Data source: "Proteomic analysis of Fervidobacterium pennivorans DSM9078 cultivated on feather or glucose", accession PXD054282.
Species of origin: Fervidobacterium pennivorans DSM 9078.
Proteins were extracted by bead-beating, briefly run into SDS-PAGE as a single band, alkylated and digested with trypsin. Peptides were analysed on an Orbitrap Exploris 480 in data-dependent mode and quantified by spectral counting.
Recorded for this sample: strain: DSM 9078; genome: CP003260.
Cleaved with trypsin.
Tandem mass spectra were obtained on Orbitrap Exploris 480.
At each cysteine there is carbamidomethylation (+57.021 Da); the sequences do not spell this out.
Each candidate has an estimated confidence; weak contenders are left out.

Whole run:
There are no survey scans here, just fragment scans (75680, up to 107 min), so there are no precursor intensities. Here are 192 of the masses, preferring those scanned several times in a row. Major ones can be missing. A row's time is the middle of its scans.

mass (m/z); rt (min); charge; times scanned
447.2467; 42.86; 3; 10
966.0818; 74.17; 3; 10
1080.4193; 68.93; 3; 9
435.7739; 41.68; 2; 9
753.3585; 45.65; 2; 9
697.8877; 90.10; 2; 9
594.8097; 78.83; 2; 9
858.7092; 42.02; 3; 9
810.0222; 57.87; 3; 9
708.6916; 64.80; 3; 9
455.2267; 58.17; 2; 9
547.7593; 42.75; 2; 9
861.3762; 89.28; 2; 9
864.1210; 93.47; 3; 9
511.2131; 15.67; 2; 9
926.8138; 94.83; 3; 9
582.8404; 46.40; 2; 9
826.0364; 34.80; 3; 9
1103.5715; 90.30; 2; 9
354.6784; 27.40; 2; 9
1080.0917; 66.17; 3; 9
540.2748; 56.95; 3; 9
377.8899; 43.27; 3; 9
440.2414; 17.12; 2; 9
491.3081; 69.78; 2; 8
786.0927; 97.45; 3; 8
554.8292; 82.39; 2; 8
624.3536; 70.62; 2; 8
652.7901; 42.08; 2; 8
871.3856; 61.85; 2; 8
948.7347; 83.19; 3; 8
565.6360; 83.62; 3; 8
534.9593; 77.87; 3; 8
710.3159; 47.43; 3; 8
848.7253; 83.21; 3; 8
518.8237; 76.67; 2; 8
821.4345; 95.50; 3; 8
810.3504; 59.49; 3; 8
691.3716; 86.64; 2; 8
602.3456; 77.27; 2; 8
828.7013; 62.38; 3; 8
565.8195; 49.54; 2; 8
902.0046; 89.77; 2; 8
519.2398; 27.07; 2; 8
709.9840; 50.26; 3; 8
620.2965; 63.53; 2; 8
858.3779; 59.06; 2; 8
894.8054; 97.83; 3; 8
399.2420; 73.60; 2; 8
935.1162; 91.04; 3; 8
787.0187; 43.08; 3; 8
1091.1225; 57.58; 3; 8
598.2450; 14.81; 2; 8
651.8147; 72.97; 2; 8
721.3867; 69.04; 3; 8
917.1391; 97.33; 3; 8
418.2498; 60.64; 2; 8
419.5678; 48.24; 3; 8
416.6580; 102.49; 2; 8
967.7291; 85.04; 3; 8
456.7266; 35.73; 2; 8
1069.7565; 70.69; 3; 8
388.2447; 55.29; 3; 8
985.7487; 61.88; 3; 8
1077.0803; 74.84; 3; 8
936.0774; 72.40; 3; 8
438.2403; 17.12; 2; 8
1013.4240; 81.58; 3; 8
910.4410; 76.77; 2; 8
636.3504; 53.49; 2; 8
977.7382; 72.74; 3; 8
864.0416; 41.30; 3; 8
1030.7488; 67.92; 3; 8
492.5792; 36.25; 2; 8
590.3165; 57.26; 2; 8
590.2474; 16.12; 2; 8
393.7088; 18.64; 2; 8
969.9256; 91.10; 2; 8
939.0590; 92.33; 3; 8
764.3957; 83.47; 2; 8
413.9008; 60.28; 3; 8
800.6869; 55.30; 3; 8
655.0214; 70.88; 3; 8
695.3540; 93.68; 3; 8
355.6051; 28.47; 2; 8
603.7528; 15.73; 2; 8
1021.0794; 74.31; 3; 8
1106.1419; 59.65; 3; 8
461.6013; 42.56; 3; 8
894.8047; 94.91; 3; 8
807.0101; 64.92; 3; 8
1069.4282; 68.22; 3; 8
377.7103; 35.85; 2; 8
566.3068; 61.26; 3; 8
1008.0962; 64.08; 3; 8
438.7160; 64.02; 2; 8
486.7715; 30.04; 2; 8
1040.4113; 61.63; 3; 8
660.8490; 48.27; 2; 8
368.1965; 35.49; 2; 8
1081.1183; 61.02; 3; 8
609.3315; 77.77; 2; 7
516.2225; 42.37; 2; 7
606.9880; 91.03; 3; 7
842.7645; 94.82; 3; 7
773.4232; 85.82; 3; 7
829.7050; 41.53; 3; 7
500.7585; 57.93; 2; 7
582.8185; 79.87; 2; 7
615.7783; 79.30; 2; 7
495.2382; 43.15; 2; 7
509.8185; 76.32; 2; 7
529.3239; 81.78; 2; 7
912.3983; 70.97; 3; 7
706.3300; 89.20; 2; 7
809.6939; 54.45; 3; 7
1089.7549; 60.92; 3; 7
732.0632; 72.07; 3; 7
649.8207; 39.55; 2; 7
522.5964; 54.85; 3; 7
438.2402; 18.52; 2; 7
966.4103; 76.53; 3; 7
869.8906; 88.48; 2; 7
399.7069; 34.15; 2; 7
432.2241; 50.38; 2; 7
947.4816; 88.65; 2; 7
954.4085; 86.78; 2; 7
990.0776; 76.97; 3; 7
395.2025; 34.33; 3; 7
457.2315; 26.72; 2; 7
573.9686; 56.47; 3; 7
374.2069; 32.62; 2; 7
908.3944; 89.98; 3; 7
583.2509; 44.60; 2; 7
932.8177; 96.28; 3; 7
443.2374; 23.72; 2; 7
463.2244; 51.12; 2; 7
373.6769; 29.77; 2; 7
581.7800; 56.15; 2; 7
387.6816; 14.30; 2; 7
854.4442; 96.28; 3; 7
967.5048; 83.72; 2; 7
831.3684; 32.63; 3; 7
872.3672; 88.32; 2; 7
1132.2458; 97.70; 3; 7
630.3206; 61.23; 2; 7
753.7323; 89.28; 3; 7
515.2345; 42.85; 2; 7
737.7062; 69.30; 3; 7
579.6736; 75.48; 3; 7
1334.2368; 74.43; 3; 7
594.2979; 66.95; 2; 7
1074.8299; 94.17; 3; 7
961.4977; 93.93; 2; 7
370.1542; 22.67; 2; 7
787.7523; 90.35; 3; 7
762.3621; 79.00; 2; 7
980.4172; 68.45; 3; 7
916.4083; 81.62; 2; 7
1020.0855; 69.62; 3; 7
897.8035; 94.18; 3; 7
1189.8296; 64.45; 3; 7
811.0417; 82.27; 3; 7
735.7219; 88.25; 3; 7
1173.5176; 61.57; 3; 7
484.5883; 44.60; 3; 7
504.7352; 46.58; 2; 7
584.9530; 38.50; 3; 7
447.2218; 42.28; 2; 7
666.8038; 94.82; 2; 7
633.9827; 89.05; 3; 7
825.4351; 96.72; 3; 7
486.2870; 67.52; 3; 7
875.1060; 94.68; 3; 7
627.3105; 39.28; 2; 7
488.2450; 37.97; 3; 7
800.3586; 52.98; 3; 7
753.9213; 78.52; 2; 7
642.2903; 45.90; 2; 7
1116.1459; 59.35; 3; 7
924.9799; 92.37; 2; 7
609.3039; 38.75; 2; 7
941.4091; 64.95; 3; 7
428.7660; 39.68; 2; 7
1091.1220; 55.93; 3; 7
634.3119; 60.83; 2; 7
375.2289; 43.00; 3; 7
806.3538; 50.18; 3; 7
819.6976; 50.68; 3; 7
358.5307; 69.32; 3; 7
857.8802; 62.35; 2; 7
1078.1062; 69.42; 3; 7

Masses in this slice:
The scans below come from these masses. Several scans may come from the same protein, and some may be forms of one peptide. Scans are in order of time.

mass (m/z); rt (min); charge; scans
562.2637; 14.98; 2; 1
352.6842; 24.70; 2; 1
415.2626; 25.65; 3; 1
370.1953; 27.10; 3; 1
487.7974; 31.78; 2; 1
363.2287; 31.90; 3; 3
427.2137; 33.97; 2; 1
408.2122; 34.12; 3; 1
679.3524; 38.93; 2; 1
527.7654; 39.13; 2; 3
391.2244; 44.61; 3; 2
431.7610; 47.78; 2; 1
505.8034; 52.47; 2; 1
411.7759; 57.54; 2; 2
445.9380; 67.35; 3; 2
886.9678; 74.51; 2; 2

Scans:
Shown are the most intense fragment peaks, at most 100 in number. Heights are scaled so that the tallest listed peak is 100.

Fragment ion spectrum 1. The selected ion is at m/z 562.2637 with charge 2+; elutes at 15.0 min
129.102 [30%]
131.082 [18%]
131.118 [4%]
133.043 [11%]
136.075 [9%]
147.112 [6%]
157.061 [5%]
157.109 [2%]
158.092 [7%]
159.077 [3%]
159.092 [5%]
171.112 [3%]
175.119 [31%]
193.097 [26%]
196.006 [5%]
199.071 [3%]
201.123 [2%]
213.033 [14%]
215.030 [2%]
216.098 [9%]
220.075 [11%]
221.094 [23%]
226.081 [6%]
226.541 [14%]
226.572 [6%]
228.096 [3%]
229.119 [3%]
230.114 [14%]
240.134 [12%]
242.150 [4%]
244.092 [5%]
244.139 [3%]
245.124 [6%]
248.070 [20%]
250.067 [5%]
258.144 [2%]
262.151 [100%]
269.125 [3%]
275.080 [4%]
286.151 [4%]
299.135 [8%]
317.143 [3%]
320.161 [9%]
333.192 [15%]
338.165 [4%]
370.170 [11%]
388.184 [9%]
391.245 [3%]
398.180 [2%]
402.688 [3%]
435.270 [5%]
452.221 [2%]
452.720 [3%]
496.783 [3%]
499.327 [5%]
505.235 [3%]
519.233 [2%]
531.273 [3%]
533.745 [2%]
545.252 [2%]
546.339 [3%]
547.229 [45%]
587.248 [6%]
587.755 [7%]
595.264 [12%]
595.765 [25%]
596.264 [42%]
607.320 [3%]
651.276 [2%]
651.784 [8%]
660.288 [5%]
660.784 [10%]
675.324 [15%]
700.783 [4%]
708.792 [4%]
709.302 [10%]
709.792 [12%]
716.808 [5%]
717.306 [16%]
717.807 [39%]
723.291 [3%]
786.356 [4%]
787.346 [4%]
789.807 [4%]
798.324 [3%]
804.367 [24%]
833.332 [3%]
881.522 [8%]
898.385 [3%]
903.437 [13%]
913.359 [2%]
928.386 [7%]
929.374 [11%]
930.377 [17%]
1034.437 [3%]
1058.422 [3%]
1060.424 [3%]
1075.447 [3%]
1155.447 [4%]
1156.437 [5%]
Ion assignments: 133.043 (C(cam) immonium) | 136.075 (Y immonium) | 157.109 (y1-H2O+) | 158.092 (y1-NH3+) | 175.119 (y1+) | 193.097 (a2+) | 221.094 (b2+) | 320.161 (b3+) | 338.165 (y5++) | 402.688 (y6++) | 452.221 (y7++) | 547.229 (y4+) | 675.324 (y5+) | 786.356 (y6-H2O+) | 787.346 (y6-NH3+) | 804.367 (y6+) | 903.437 (y7+)
Interpretation: GYVEKPCDR (99%)

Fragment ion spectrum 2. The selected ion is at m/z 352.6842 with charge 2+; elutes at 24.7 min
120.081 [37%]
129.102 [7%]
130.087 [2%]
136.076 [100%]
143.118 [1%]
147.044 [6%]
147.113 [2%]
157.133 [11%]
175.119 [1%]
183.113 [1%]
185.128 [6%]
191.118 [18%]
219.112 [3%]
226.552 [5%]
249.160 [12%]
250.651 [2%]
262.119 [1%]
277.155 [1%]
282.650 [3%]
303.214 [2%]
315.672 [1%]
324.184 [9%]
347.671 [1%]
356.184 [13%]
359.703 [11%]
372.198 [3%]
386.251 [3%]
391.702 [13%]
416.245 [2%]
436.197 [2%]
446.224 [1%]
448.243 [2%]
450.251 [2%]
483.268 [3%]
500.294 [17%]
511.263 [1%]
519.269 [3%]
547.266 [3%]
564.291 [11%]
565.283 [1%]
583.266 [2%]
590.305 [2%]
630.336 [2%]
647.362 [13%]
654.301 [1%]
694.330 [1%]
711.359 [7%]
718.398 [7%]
Ion assignments: no ion series assigned
Interpretation: none found

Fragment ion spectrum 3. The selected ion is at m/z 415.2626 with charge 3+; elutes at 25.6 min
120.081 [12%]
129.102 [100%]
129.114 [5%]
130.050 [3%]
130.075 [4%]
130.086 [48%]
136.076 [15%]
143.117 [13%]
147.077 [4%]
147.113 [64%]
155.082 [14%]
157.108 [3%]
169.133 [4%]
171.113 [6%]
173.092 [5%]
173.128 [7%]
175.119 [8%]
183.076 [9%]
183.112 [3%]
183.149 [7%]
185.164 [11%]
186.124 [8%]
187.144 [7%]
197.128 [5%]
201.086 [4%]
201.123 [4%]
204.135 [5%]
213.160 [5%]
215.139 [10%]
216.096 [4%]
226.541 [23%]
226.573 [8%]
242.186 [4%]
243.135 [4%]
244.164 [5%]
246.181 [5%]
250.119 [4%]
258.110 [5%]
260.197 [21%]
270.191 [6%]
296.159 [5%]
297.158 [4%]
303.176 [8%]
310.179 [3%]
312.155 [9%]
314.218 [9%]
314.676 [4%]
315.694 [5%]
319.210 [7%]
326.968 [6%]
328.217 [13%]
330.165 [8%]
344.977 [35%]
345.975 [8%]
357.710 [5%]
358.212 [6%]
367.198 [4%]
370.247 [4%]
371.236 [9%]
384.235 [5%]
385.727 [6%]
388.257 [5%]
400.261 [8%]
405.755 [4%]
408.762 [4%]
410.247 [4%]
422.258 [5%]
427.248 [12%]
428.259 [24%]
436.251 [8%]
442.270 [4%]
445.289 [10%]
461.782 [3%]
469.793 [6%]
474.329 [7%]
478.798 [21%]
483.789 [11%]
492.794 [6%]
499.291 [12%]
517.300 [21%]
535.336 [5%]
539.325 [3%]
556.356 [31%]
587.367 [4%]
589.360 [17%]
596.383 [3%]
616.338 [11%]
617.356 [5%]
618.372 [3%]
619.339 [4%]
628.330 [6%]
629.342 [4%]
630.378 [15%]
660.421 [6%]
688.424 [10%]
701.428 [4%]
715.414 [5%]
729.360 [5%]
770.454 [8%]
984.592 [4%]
Ion assignments: 129.102 (y1-H2O+) | 129.114 (a1+) | 130.086 (y1-NH3+) | 147.113 (y1+) | 186.124 (b3++) | 187.144 (y3++) | 242.186 (y2-H2O+) | 260.197 (y2+) | 270.191 (b2+) | 312.155 (DTL-H2O internal) | 319.210 (b6-H2O++) | 328.217 (b6++) | 330.165 (DTL internal) | 371.236 (b3+) | 385.727 (b7++) | 408.762 (y7++) | 410.247 (b4-H2O+) | 427.248 (b8-H2O++) | 428.259 (b4+) | 436.251 (b8++) | 474.329 (y4+) | 478.798 (y9-H2O++) | 483.789 (b9-H2O++) | 492.794 (b9++) | 535.336 (y10-H2O++) | 539.325 (b5-NH3+) | 556.356 (b5+) | 589.360 (y5+) | 688.424 (y6+) | 770.454 (b7+) | 984.592 (b9+)
Interpretation: RITGKVDTLIK (99%)

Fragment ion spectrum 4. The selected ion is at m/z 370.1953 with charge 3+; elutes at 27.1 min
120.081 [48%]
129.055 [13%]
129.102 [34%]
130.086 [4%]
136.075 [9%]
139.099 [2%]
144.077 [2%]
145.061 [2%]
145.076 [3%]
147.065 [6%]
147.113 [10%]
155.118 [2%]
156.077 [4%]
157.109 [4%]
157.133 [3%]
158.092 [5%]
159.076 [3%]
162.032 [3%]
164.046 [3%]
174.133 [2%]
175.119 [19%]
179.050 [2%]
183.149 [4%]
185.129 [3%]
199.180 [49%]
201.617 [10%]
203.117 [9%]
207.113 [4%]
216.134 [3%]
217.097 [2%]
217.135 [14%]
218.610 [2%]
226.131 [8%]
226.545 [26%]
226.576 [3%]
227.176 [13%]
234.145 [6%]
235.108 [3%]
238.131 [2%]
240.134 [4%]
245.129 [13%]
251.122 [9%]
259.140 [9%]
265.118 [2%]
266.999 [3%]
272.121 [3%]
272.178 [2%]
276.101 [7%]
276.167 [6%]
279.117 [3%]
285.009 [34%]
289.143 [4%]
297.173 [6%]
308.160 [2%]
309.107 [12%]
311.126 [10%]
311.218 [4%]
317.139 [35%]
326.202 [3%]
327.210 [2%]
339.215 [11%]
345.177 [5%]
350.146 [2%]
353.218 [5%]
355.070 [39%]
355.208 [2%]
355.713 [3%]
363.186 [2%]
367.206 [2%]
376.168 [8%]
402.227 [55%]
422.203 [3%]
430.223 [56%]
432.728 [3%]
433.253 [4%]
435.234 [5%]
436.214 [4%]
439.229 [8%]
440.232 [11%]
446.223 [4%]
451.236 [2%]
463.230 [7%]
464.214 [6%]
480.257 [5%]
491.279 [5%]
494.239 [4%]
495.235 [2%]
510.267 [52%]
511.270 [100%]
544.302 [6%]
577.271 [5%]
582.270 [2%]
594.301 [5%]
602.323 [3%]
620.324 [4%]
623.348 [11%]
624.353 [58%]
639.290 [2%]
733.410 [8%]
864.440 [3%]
Ion assignments: 120.081 (F immonium) | 129.102 (y1-H2O+) | 130.086 (y1-NH3+) | 147.113 (y1+) | 216.134 (y2-H2O+) | 217.135 (a2+) | 234.145 (y2+) | 245.129 (b2+) | 345.177 (y3-H2O+) | 363.186 (y3+) | 367.206 (y6++) | 376.168 (b3+) | 432.728 (y7++) | 491.279 (y4+) | 620.324 (y5+) | 733.410 (y6+) | 864.440 (y7+)
Interpretation: PFMIEKESK (90%)

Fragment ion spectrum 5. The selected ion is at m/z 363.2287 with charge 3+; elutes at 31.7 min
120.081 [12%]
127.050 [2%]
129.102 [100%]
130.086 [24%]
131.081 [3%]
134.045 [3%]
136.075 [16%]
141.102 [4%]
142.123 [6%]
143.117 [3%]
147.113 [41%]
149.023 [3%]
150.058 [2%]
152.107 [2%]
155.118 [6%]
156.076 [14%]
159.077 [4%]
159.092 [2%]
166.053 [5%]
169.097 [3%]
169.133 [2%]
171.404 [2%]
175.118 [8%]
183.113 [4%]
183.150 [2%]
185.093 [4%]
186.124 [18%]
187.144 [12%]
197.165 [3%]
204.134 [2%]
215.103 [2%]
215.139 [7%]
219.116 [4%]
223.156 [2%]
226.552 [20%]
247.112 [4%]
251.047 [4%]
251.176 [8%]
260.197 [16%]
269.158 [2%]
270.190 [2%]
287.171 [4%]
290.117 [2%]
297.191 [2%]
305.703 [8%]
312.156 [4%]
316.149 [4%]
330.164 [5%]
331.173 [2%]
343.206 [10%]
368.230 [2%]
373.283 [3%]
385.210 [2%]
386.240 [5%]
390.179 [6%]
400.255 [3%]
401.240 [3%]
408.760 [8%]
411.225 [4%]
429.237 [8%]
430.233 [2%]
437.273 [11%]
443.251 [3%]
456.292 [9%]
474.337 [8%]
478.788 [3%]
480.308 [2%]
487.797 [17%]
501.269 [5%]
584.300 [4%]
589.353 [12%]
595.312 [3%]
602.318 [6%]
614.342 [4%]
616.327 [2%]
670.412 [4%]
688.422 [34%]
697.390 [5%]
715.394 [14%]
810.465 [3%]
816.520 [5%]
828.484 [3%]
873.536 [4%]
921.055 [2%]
Against scan 3, the neutral mass is about 156.10 Da lighter. Recurring here: scan 3's y1+, y2+, y3++, y5+, y6+ and y7++. Shifted by that mass: scan 3's b3+ to 215.139 (b2+ here), b5+ to 400.255 (b4+ here), b7+ to 614.342 (b6+ here), b9+ to 828.484 (b8+ here).
Ion assignments: 129.102 (y1-H2O+) | 130.086 (y1-NH3+) | 147.113 (y1+) | 187.144 (y3++) | 215.139 (b2+) | 260.197 (y2+) | 269.158 (TGK-H2O internal) | 287.171 (TGK internal) | 312.156 (DTL-H2O internal) | 316.149 (VDT internal) | 330.164 (DTL internal) | 373.283 (y3+) | 386.240 (TGKV internal) | 400.255 (b4+) | 408.760 (y7++) | 429.237 (VDTL internal) | 437.273 (y8++) | 443.251 (DTLI internal) | 478.788 (y9-H2O++) | 487.797 (y9++) | 589.353 (y5+) | 614.342 (b6+) | 670.412 (y6-H2O+) | 688.422 (y6+) | 697.390 (b7-H2O+) | 715.394 (b7+) | 810.465 (b8-H2O+) | 816.520 (y7+) | 828.484 (b8+) | 873.536 (y8+)
Interpretation: ITGKVDTLIK (99%)

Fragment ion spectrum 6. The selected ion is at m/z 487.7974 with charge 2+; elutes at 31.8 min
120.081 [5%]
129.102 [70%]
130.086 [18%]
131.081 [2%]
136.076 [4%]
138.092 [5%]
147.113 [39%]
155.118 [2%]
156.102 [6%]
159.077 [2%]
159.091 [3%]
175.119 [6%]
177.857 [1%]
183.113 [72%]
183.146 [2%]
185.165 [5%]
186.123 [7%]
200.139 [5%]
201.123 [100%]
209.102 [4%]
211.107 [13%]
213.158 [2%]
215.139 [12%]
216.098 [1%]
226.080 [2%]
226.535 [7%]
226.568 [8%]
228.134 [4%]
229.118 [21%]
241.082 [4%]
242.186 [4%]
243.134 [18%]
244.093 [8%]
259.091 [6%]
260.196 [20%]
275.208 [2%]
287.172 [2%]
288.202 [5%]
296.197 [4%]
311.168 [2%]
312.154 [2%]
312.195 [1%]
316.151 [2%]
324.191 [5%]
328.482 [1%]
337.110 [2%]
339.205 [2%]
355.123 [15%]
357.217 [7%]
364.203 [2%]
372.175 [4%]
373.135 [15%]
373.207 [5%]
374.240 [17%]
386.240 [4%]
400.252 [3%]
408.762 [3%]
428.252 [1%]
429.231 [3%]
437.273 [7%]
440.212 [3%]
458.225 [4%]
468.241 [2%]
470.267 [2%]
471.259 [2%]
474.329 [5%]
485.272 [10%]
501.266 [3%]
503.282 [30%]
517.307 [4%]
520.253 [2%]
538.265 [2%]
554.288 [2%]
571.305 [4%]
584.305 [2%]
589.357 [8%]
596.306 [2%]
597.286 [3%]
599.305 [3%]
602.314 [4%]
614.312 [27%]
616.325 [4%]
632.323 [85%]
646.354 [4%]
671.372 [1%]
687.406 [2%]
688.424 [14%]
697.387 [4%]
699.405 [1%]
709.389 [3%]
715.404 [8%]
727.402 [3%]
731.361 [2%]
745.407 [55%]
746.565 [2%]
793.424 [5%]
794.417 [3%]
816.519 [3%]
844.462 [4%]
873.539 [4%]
Relative to scan 5, the neutral mass is about 113.08 Da lighter. The peaks in common include that scan's y1+, y2+, y5+, y6+, y7+, y7++, y8+ and y8++. Shifted by that mass: scan 5's b4+ to 287.172 (b3+ here), b6+ to 501.266 (b5+ here), b7+ to 602.314 (b6+ here), b8+ to 715.404 (b7+ here).
Ion assignments: 129.102 (y1-H2O+) | 130.086 (y1-NH3+) | 131.081 (a2+) | 147.113 (y1+) | 159.077 (b2+) | 242.186 (y2-H2O+) | 260.196 (y2+) | 287.172 (b3+) | 386.240 (b4+) | 400.252 (y7-NH3++) | 408.762 (y7++) | 437.273 (y8++) | 474.329 (y4+) | 501.266 (b5+) | 584.305 (b6-H2O+) | 589.357 (y5+) | 602.314 (b6+) | 687.406 (a7+) | 688.424 (y6+) | 697.387 (b7-H2O+) | 715.404 (b7+) | 816.519 (y7+) | 873.539 (y8+)
Interpretation: TGKVDTLIK (99%)

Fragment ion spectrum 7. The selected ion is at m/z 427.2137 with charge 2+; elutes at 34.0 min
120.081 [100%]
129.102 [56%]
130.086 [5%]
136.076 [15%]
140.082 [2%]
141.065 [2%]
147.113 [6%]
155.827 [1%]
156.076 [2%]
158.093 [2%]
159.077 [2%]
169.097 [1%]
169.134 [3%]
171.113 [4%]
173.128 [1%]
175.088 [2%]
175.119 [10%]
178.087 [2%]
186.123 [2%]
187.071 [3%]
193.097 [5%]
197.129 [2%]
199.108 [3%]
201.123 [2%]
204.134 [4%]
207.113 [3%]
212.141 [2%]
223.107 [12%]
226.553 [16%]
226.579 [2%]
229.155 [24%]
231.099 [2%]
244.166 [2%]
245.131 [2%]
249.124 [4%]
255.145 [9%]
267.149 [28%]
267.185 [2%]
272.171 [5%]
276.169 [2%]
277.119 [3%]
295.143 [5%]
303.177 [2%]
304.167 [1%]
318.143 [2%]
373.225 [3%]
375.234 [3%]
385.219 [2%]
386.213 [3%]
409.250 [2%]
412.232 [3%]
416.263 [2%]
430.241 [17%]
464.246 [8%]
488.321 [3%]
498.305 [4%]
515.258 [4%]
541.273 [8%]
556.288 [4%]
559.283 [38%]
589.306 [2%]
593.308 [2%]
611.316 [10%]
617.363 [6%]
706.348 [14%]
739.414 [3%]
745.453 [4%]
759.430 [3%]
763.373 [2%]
Ion assignments: 120.081 (F immonium) | 141.065 (GT-H2O internal) | 158.093 (y1-NH3+) | 159.077 (GT internal) | 171.113 (TP-CO internal) | 175.119 (y1+) | 187.071 (EG internal) | 199.108 (TP internal) | 207.113 (y4-NH3++) | 249.124 (FE-CO internal) | 255.145 (y2-NH3+) | 267.149 (a2+) | 272.171 (y2+) | 277.119 (FE internal) | 295.143 (b2+) | 412.232 (y4-H2O+) | 430.241 (y4+) | 541.273 (y5-H2O+) | 559.283 (y5+) | 706.348 (y6+)
Interpretation: FFEGTPR (99%)

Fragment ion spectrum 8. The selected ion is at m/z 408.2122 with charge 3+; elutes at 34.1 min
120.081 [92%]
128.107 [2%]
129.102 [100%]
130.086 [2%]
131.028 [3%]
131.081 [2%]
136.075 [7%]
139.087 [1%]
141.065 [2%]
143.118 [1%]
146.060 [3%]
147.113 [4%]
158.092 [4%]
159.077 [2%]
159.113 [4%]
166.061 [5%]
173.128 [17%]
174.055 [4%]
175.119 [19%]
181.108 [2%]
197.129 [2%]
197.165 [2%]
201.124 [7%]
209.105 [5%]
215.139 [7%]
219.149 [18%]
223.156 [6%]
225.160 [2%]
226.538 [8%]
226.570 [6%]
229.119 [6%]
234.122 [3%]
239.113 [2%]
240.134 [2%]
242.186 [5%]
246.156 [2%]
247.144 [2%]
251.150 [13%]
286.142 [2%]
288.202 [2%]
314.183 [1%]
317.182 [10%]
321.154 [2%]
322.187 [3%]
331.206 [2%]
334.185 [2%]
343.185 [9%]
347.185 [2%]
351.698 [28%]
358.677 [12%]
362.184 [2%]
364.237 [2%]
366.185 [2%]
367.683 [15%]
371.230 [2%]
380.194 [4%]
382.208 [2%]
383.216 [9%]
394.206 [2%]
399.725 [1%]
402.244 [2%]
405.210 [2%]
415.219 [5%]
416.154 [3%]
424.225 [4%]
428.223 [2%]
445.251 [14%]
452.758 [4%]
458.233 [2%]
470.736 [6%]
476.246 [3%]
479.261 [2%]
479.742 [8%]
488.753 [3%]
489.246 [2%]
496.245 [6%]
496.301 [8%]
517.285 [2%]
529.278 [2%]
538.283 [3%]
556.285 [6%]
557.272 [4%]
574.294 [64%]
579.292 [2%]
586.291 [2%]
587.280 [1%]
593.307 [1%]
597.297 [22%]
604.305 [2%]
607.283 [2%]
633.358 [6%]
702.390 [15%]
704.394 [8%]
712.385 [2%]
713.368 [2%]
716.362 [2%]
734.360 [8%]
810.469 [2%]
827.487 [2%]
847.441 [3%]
Ion assignments: 120.081 (F immonium) | 136.075 (Y immonium) | 158.092 (y1-NH3+) | 175.119 (y1+) | 219.149 (a2+) | 247.144 (b2+) | 321.154 (y2-NH3+) | 358.677 (y6-H2O++) | 362.184 (ELH-H2O internal) | 367.683 (y6++) | 380.194 (ELH internal) | 415.219 (y7-H2O++) | 424.225 (y7++) | 479.261 (VELH internal) | 479.742 (y8-H2O++) | 488.753 (y8++) | 496.245 (y4+) | 529.278 (y9-H2O++) | 538.283 (y9++) | 579.292 (y5-H2O+) | 597.297 (y5+) | 734.360 (y6+) | 847.441 (y7+)
Interpretation: FVELHTGTYR (99%)

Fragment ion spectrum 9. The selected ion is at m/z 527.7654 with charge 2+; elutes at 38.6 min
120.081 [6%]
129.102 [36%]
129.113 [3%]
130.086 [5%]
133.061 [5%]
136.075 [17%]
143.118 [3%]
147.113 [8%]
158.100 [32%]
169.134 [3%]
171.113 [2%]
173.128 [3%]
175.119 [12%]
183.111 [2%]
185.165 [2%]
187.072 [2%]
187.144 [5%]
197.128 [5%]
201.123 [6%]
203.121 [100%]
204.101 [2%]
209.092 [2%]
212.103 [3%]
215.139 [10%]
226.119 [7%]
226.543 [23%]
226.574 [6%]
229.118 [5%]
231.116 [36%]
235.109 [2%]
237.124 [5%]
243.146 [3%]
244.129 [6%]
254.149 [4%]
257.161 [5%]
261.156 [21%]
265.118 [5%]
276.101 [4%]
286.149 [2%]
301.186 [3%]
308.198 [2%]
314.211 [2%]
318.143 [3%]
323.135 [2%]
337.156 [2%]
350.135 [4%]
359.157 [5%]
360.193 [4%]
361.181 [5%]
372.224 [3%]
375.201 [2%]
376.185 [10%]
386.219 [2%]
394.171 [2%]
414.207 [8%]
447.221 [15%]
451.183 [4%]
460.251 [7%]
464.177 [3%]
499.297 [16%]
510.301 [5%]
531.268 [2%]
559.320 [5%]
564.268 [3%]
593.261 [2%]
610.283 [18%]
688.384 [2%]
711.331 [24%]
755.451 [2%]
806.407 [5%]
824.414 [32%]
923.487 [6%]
Ion assignments: 129.102 (y1-H2O+) | 130.086 (y1-NH3+) | 136.075 (Y immonium) | 147.113 (y1+) | 187.072 (AD internal) | 187.144 (LT-CO internal) | 197.128 (LT-H2O internal) | 203.121 (a2+) | 215.139 (LT internal) | 231.116 (b2+) | 235.109 (YA internal) | 237.124 (TY-CO internal) | 243.146 (y2-H2O+) | 244.129 (y2-NH3+) | 261.156 (y2+) | 265.118 (TY internal) | 350.135 (YAD internal) | 359.157 (y3-NH3+) | 376.185 (y3+) | 447.221 (y4+) | 451.183 (TYAD internal) | 464.177 (YADN internal) | 593.261 (y5-NH3+) | 610.283 (y5+) | 711.331 (y6+) | 806.407 (y7-H2O+) | 824.414 (y7+) | 923.487 (y8+)
Interpretation: MVLTYADNK (99%)

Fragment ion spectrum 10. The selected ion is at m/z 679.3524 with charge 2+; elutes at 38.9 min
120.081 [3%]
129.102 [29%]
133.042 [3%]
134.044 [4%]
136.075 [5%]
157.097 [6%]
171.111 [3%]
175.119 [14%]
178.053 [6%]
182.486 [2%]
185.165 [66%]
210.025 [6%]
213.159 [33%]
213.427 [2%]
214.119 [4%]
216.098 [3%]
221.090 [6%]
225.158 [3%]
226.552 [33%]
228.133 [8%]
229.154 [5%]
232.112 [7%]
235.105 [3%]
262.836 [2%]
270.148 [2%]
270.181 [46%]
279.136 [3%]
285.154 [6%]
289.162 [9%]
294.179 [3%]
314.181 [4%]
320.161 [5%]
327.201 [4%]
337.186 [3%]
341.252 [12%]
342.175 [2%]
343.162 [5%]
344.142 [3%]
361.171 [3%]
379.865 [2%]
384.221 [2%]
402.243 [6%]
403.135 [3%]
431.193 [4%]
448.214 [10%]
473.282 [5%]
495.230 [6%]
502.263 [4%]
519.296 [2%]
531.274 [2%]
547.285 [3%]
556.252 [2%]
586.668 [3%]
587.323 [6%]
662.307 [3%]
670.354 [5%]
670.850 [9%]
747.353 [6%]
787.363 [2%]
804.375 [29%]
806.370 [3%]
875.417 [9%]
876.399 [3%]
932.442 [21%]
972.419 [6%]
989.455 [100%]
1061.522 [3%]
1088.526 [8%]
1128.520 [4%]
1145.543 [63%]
Ion assignments: 129.102 (GV-CO internal) | 133.042 (C(cam) immonium) | 157.097 (GV internal) | 171.111 (IG internal) | 175.119 (y1+) | 185.165 (a2+) | 213.159 (b2+) | 214.119 (GVG internal) | 228.133 (IN internal) | 270.181 (b3+) | 285.154 (VGGA internal) | 289.162 (y2+) | 327.201 (IGVG internal) | 402.243 (y3+) | 403.135 (AGCN internal) | 473.282 (y4+) | 495.230 (y10++) | 587.323 (y5+) | 670.354 (precursor-H2O++) | 747.353 (y6+) | 804.375 (y7+) | 875.417 (y8+) | 932.442 (y9+) | 972.419 (y10-NH3+) | 989.455 (y10+) | 1088.526 (y11+) | 1128.520 (y12-NH3+) | 1145.543 (y12+)
Interpretation: VIGVGGAGCNAINR (99%)

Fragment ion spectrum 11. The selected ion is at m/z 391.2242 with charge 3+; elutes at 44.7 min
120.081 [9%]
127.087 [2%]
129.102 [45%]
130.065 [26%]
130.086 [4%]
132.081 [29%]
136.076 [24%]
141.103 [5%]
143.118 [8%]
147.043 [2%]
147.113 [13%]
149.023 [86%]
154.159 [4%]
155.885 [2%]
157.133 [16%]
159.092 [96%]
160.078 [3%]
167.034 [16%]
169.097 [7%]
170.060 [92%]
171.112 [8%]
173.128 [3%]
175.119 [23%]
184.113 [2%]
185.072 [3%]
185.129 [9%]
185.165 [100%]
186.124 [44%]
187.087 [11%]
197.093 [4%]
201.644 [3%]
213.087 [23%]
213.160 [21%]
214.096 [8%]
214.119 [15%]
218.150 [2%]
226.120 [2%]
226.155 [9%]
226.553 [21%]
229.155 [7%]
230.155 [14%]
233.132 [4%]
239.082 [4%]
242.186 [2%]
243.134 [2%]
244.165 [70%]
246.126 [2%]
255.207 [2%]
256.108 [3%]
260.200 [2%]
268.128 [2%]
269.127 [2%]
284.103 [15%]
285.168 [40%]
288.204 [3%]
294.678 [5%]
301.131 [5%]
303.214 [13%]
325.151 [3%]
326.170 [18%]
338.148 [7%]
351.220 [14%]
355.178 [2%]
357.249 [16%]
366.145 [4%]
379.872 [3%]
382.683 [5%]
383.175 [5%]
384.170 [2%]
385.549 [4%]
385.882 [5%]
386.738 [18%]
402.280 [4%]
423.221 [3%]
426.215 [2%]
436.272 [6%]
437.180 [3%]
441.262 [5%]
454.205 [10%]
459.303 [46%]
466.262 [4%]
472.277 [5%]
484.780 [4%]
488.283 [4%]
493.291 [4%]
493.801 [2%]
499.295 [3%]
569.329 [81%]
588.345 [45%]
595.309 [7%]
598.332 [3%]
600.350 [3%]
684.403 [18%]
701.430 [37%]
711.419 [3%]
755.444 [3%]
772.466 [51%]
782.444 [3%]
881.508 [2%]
Ion assignments: 159.092 (W immonium) | 175.119 (y1+) | 201.644 (y3++) | 230.155 (y4++) | 284.103 (b2-NH3+) | 294.678 (y5++) | 301.131 (b2+) | 303.214 (y2+) | 351.220 (y6++) | 383.175 (b3-NH3+) | 385.549 (precursor-NH3+++) | 385.882 (precursor-NH3+++ iso1) | 386.738 (y7++) | 402.280 (y3+) | 436.272 (y8++) | 454.205 (b4-NH3+) | 459.303 (y4+) | 484.780 (y9-NH3++) | 493.291 (y9++) | 588.345 (y5+) | 684.403 (y6-NH3+) | 701.430 (y6+) | 755.444 (y7-NH3+) | 772.466 (y7+)
Interpretation: WNVALEGVKR (99%)

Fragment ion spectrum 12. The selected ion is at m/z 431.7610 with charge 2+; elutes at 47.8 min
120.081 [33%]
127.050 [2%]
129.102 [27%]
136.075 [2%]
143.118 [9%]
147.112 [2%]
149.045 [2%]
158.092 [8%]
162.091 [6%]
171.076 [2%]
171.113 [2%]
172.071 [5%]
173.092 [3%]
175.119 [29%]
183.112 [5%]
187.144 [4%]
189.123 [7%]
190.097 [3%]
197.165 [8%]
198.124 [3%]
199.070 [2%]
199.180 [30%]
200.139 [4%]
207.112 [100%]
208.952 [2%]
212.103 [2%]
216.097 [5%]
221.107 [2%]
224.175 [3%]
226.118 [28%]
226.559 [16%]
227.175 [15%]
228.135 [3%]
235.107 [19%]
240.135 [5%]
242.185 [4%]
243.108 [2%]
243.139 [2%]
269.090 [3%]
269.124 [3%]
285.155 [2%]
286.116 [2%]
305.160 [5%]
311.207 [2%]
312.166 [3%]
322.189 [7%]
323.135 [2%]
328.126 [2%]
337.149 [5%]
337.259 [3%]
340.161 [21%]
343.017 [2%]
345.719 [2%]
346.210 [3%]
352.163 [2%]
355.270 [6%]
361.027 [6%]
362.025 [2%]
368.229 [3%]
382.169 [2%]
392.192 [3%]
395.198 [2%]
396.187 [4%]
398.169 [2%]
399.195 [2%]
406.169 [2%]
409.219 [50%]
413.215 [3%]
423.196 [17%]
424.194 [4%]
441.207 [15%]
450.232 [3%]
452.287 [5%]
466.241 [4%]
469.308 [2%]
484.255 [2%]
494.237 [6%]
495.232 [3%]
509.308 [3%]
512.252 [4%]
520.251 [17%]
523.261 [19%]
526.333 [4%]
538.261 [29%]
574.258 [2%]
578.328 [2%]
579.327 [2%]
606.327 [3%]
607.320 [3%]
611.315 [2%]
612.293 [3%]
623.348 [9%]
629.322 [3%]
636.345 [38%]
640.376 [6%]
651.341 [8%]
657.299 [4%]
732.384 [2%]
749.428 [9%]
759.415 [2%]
Ion assignments: 136.075 (Y immonium) | 158.092 (y1-NH3+) | 175.119 (y1+) | 199.180 (a2+) | 227.175 (b2+) | 228.135 (LGG internal) | 392.192 (y3-NH3+) | 409.219 (y3+) | 466.241 (y4+) | 523.261 (y5+) | 636.345 (y6+) | 749.428 (y7+)
Interpretation: ILLGGYAR (99%)
Another precursor seems to contribute: KLLNGNLESFR (3+), giving 242.185 (b2+) | 322.189 (y2+) | 355.270 (b3+) | 526.333 (b5+) | 538.261 (y4+) | 640.376 (b6+) | 651.341 (y5+)

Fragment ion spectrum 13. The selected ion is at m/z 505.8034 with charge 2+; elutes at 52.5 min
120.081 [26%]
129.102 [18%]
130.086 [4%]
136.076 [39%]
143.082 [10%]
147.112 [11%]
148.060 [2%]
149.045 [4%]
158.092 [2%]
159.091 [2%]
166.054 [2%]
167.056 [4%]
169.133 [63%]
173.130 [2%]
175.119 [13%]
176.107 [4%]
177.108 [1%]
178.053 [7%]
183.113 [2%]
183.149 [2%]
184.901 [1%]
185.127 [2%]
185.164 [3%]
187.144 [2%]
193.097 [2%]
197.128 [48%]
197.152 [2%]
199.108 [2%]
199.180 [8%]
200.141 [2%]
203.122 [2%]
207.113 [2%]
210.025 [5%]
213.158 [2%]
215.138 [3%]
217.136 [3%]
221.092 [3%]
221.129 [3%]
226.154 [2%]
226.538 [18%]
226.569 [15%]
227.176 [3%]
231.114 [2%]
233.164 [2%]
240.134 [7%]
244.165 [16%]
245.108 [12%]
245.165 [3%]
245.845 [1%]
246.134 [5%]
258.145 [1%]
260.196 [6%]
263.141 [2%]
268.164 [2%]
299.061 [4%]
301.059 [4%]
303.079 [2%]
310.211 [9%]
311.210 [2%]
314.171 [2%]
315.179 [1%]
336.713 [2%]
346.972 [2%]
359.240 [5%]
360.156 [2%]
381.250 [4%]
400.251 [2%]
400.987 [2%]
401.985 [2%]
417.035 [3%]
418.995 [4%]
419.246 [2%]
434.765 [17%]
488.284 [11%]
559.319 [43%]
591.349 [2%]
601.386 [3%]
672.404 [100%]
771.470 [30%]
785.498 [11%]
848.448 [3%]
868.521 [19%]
Ion assignments: 143.082 (b2+) | 158.092 (y1-NH3+) | 175.119 (y1+) | 240.134 (b3+) | 268.164 (APV internal) | 310.211 (PVI internal) | 314.171 (IAE internal) | 359.240 (y3+) | 381.250 (APVI internal) | 434.765 (y8++) | 488.284 (y4+) | 559.319 (y5+) | 672.404 (y6+) | 771.470 (y7+) | 868.521 (y8+)
Interpretation: AAPVIAEIAR (99%)

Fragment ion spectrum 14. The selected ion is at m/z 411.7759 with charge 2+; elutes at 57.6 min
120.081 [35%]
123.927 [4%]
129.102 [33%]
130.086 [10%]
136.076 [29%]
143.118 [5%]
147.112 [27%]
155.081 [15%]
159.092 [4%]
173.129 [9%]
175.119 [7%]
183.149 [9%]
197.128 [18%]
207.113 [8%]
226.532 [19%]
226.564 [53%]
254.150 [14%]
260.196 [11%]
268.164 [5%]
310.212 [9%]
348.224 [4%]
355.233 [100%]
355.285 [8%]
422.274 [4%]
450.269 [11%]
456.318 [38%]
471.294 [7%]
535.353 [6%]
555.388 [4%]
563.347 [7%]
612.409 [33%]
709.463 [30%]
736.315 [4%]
Ion assignments: 129.102 (y1-H2O+) | 130.086 (y1-NH3+) | 147.112 (y1+) | 155.081 (PG internal) | 183.149 (a2+) | 197.128 (VP internal) | 254.150 (PGV internal) | 260.196 (y2+) | 268.164 (b3+) | 310.212 (PVL internal) | 355.233 (y7++) | 450.269 (PGVPV internal) | 456.318 (y4+) | 555.388 (y5+) | 563.347 (b6+) | 612.409 (y6+) | 709.463 (y7+)
Interpretation: IPGVPVLK (99%)

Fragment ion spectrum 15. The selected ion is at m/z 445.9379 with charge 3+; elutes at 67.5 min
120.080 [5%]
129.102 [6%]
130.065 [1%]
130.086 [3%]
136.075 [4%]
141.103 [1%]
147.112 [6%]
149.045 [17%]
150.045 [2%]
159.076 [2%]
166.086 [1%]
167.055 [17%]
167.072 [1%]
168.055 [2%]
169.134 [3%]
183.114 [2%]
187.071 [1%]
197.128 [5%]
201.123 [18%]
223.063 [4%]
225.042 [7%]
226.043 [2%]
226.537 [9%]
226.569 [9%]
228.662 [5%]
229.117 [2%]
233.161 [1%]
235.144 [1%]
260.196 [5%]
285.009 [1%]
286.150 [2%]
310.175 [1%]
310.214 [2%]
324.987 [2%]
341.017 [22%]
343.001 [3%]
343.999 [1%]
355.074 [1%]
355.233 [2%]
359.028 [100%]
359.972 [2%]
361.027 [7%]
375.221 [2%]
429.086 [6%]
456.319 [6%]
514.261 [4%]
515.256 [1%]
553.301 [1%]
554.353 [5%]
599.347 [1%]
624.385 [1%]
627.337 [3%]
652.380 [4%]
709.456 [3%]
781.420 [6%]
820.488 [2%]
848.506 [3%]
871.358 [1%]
Against scan 14, this peptide measures about 513.25 Da heavier. The peaks in common include scan 14's y1+, y2+, y4+, y7+ and y7++. Moved by the same mass: that scan's b3+ to 781.420 (b7+ here).
Ion assignments: 129.102 (y1-H2O+) | 130.086 (y1-NH3+) | 147.112 (y1+) | 201.123 (a2+) | 228.662 (y4++) | 229.117 (b2+) | 260.196 (y2+) | 355.233 (y7++) | 456.319 (y4+) | 514.261 (b4+) | 554.353 (y10++) | 599.347 (a5+) | 627.337 (b5+) | 709.456 (y7+) | 781.420 (b7+)
Interpretation: DIERIPGVPVLK (99%)

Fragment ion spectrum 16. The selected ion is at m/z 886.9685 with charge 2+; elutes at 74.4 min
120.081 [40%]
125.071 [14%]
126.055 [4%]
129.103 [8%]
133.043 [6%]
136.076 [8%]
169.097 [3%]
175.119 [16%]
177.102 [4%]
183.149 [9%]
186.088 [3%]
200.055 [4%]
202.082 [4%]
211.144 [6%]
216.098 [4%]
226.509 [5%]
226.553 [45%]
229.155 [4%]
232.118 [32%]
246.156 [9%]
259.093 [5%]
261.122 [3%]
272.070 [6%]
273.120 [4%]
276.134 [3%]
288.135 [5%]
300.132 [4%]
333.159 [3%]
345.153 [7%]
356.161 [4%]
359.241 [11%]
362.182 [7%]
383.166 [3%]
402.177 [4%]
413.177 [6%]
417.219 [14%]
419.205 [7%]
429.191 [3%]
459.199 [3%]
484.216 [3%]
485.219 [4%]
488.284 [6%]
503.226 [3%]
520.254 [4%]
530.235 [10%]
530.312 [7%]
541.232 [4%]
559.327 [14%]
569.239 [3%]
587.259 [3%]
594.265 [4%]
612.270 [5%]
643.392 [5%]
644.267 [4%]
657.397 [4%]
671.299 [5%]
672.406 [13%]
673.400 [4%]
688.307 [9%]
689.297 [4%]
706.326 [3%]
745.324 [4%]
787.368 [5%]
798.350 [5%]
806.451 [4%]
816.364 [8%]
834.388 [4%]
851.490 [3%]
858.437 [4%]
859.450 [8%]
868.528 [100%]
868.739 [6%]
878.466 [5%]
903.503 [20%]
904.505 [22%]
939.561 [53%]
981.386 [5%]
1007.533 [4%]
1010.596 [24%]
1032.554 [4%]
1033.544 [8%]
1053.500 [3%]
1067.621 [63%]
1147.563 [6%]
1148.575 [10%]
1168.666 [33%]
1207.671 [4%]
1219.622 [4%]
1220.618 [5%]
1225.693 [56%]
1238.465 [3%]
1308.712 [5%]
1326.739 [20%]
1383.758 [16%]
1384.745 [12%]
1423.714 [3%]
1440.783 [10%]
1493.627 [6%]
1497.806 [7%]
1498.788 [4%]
Relative to scan 13, the neutral mass is about 762.33 Da heavier. Recurring here: scan 13's y1+, y3+, y4+, y5+, y6+ and y8+.
Ion assignments: 120.081 (F immonium) | 169.097 (AP internal) | 175.119 (y1+) | 216.098 (GGT internal) | 246.156 (y2+) | 273.120 (GGGT internal) | 276.134 (b3+) | 333.159 (b4+) | 359.241 (y3+) | 429.191 (b6-H2O+) | 488.284 (y4+) | 530.235 (b7-H2O+) | 559.327 (y5+) | 587.259 (b8-H2O+) | 672.406 (y6+) | 688.307 (b9-H2O+) | 706.326 (b9+) | 745.324 (b10-H2O+) | 816.364 (b11-H2O+) | 834.388 (b11+) | 851.490 (y8-NH3+) | 868.528 (y8+) | 878.466 (precursor-NH3++) | 939.561 (y9+) | 1010.596 (y10+) | 1067.621 (y11+) | 1168.666 (y12+) | 1207.671 (y13-H2O+) | 1225.693 (y13+) | 1308.712 (y14-H2O+) | 1326.739 (y14+) | 1383.758 (y15+) | 1440.783 (y16+) | 1497.806 (y17+)
Interpretation: AGFGGGTGTGAAPVIAEIAR (99%)

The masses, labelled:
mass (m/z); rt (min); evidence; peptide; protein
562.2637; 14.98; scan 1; GYVEKPCDR; Metal-binding protein, possibly nucleic-acid binding protein (H9UCB3)
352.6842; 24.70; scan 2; no label; -
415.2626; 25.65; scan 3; RITGKVDTLIK; ftsZ
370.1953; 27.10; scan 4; PFMIEKESK; ftsZ
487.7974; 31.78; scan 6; TGKVDTLIK; ftsZ
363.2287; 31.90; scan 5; ITGKVDTLIK; ftsZ
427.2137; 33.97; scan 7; FFEGTPR; ftsZ
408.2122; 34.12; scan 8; FVELHTGTYR; Metal-binding protein, possibly nucleic-acid binding protein (H9UCB3)
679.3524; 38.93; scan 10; VIGVGGAGCNAINR; ftsZ
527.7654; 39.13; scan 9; MVLTYADNK; Metal-binding protein, possibly nucleic-acid binding protein (H9UCB3)
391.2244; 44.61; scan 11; WNVALEGVKR; ftsZ
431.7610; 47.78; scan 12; ILLGGYAR; Metal-binding protein, possibly nucleic-acid binding protein (H9UCB3)
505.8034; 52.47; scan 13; AAPVIAEIAR; ftsZ
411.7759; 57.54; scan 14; IPGVPVLK; ftsZ
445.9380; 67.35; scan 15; DIERIPGVPVLK; ftsZ
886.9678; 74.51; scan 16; AGFGGGTGTGAAPVIAEIAR; ftsZ

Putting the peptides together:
- Scans 1, 8, 9 and 12: 4 peptides of Metal-binding protein, possibly nucleic-acid binding protein (Ferpe_1049, H9UCB3). These scans cover residues 25-34 and 44-69 of its 180 residues.
- Scans 3, 4, 5, 6, 7, 10, 11, 13, 14, 15 and 16: 11 peptides of Cell division protein FtsZ (ftsZ, H9UAH5). These scans cover residues 2-10, 13-38, 112-131 and 146-172 of its 353 residues.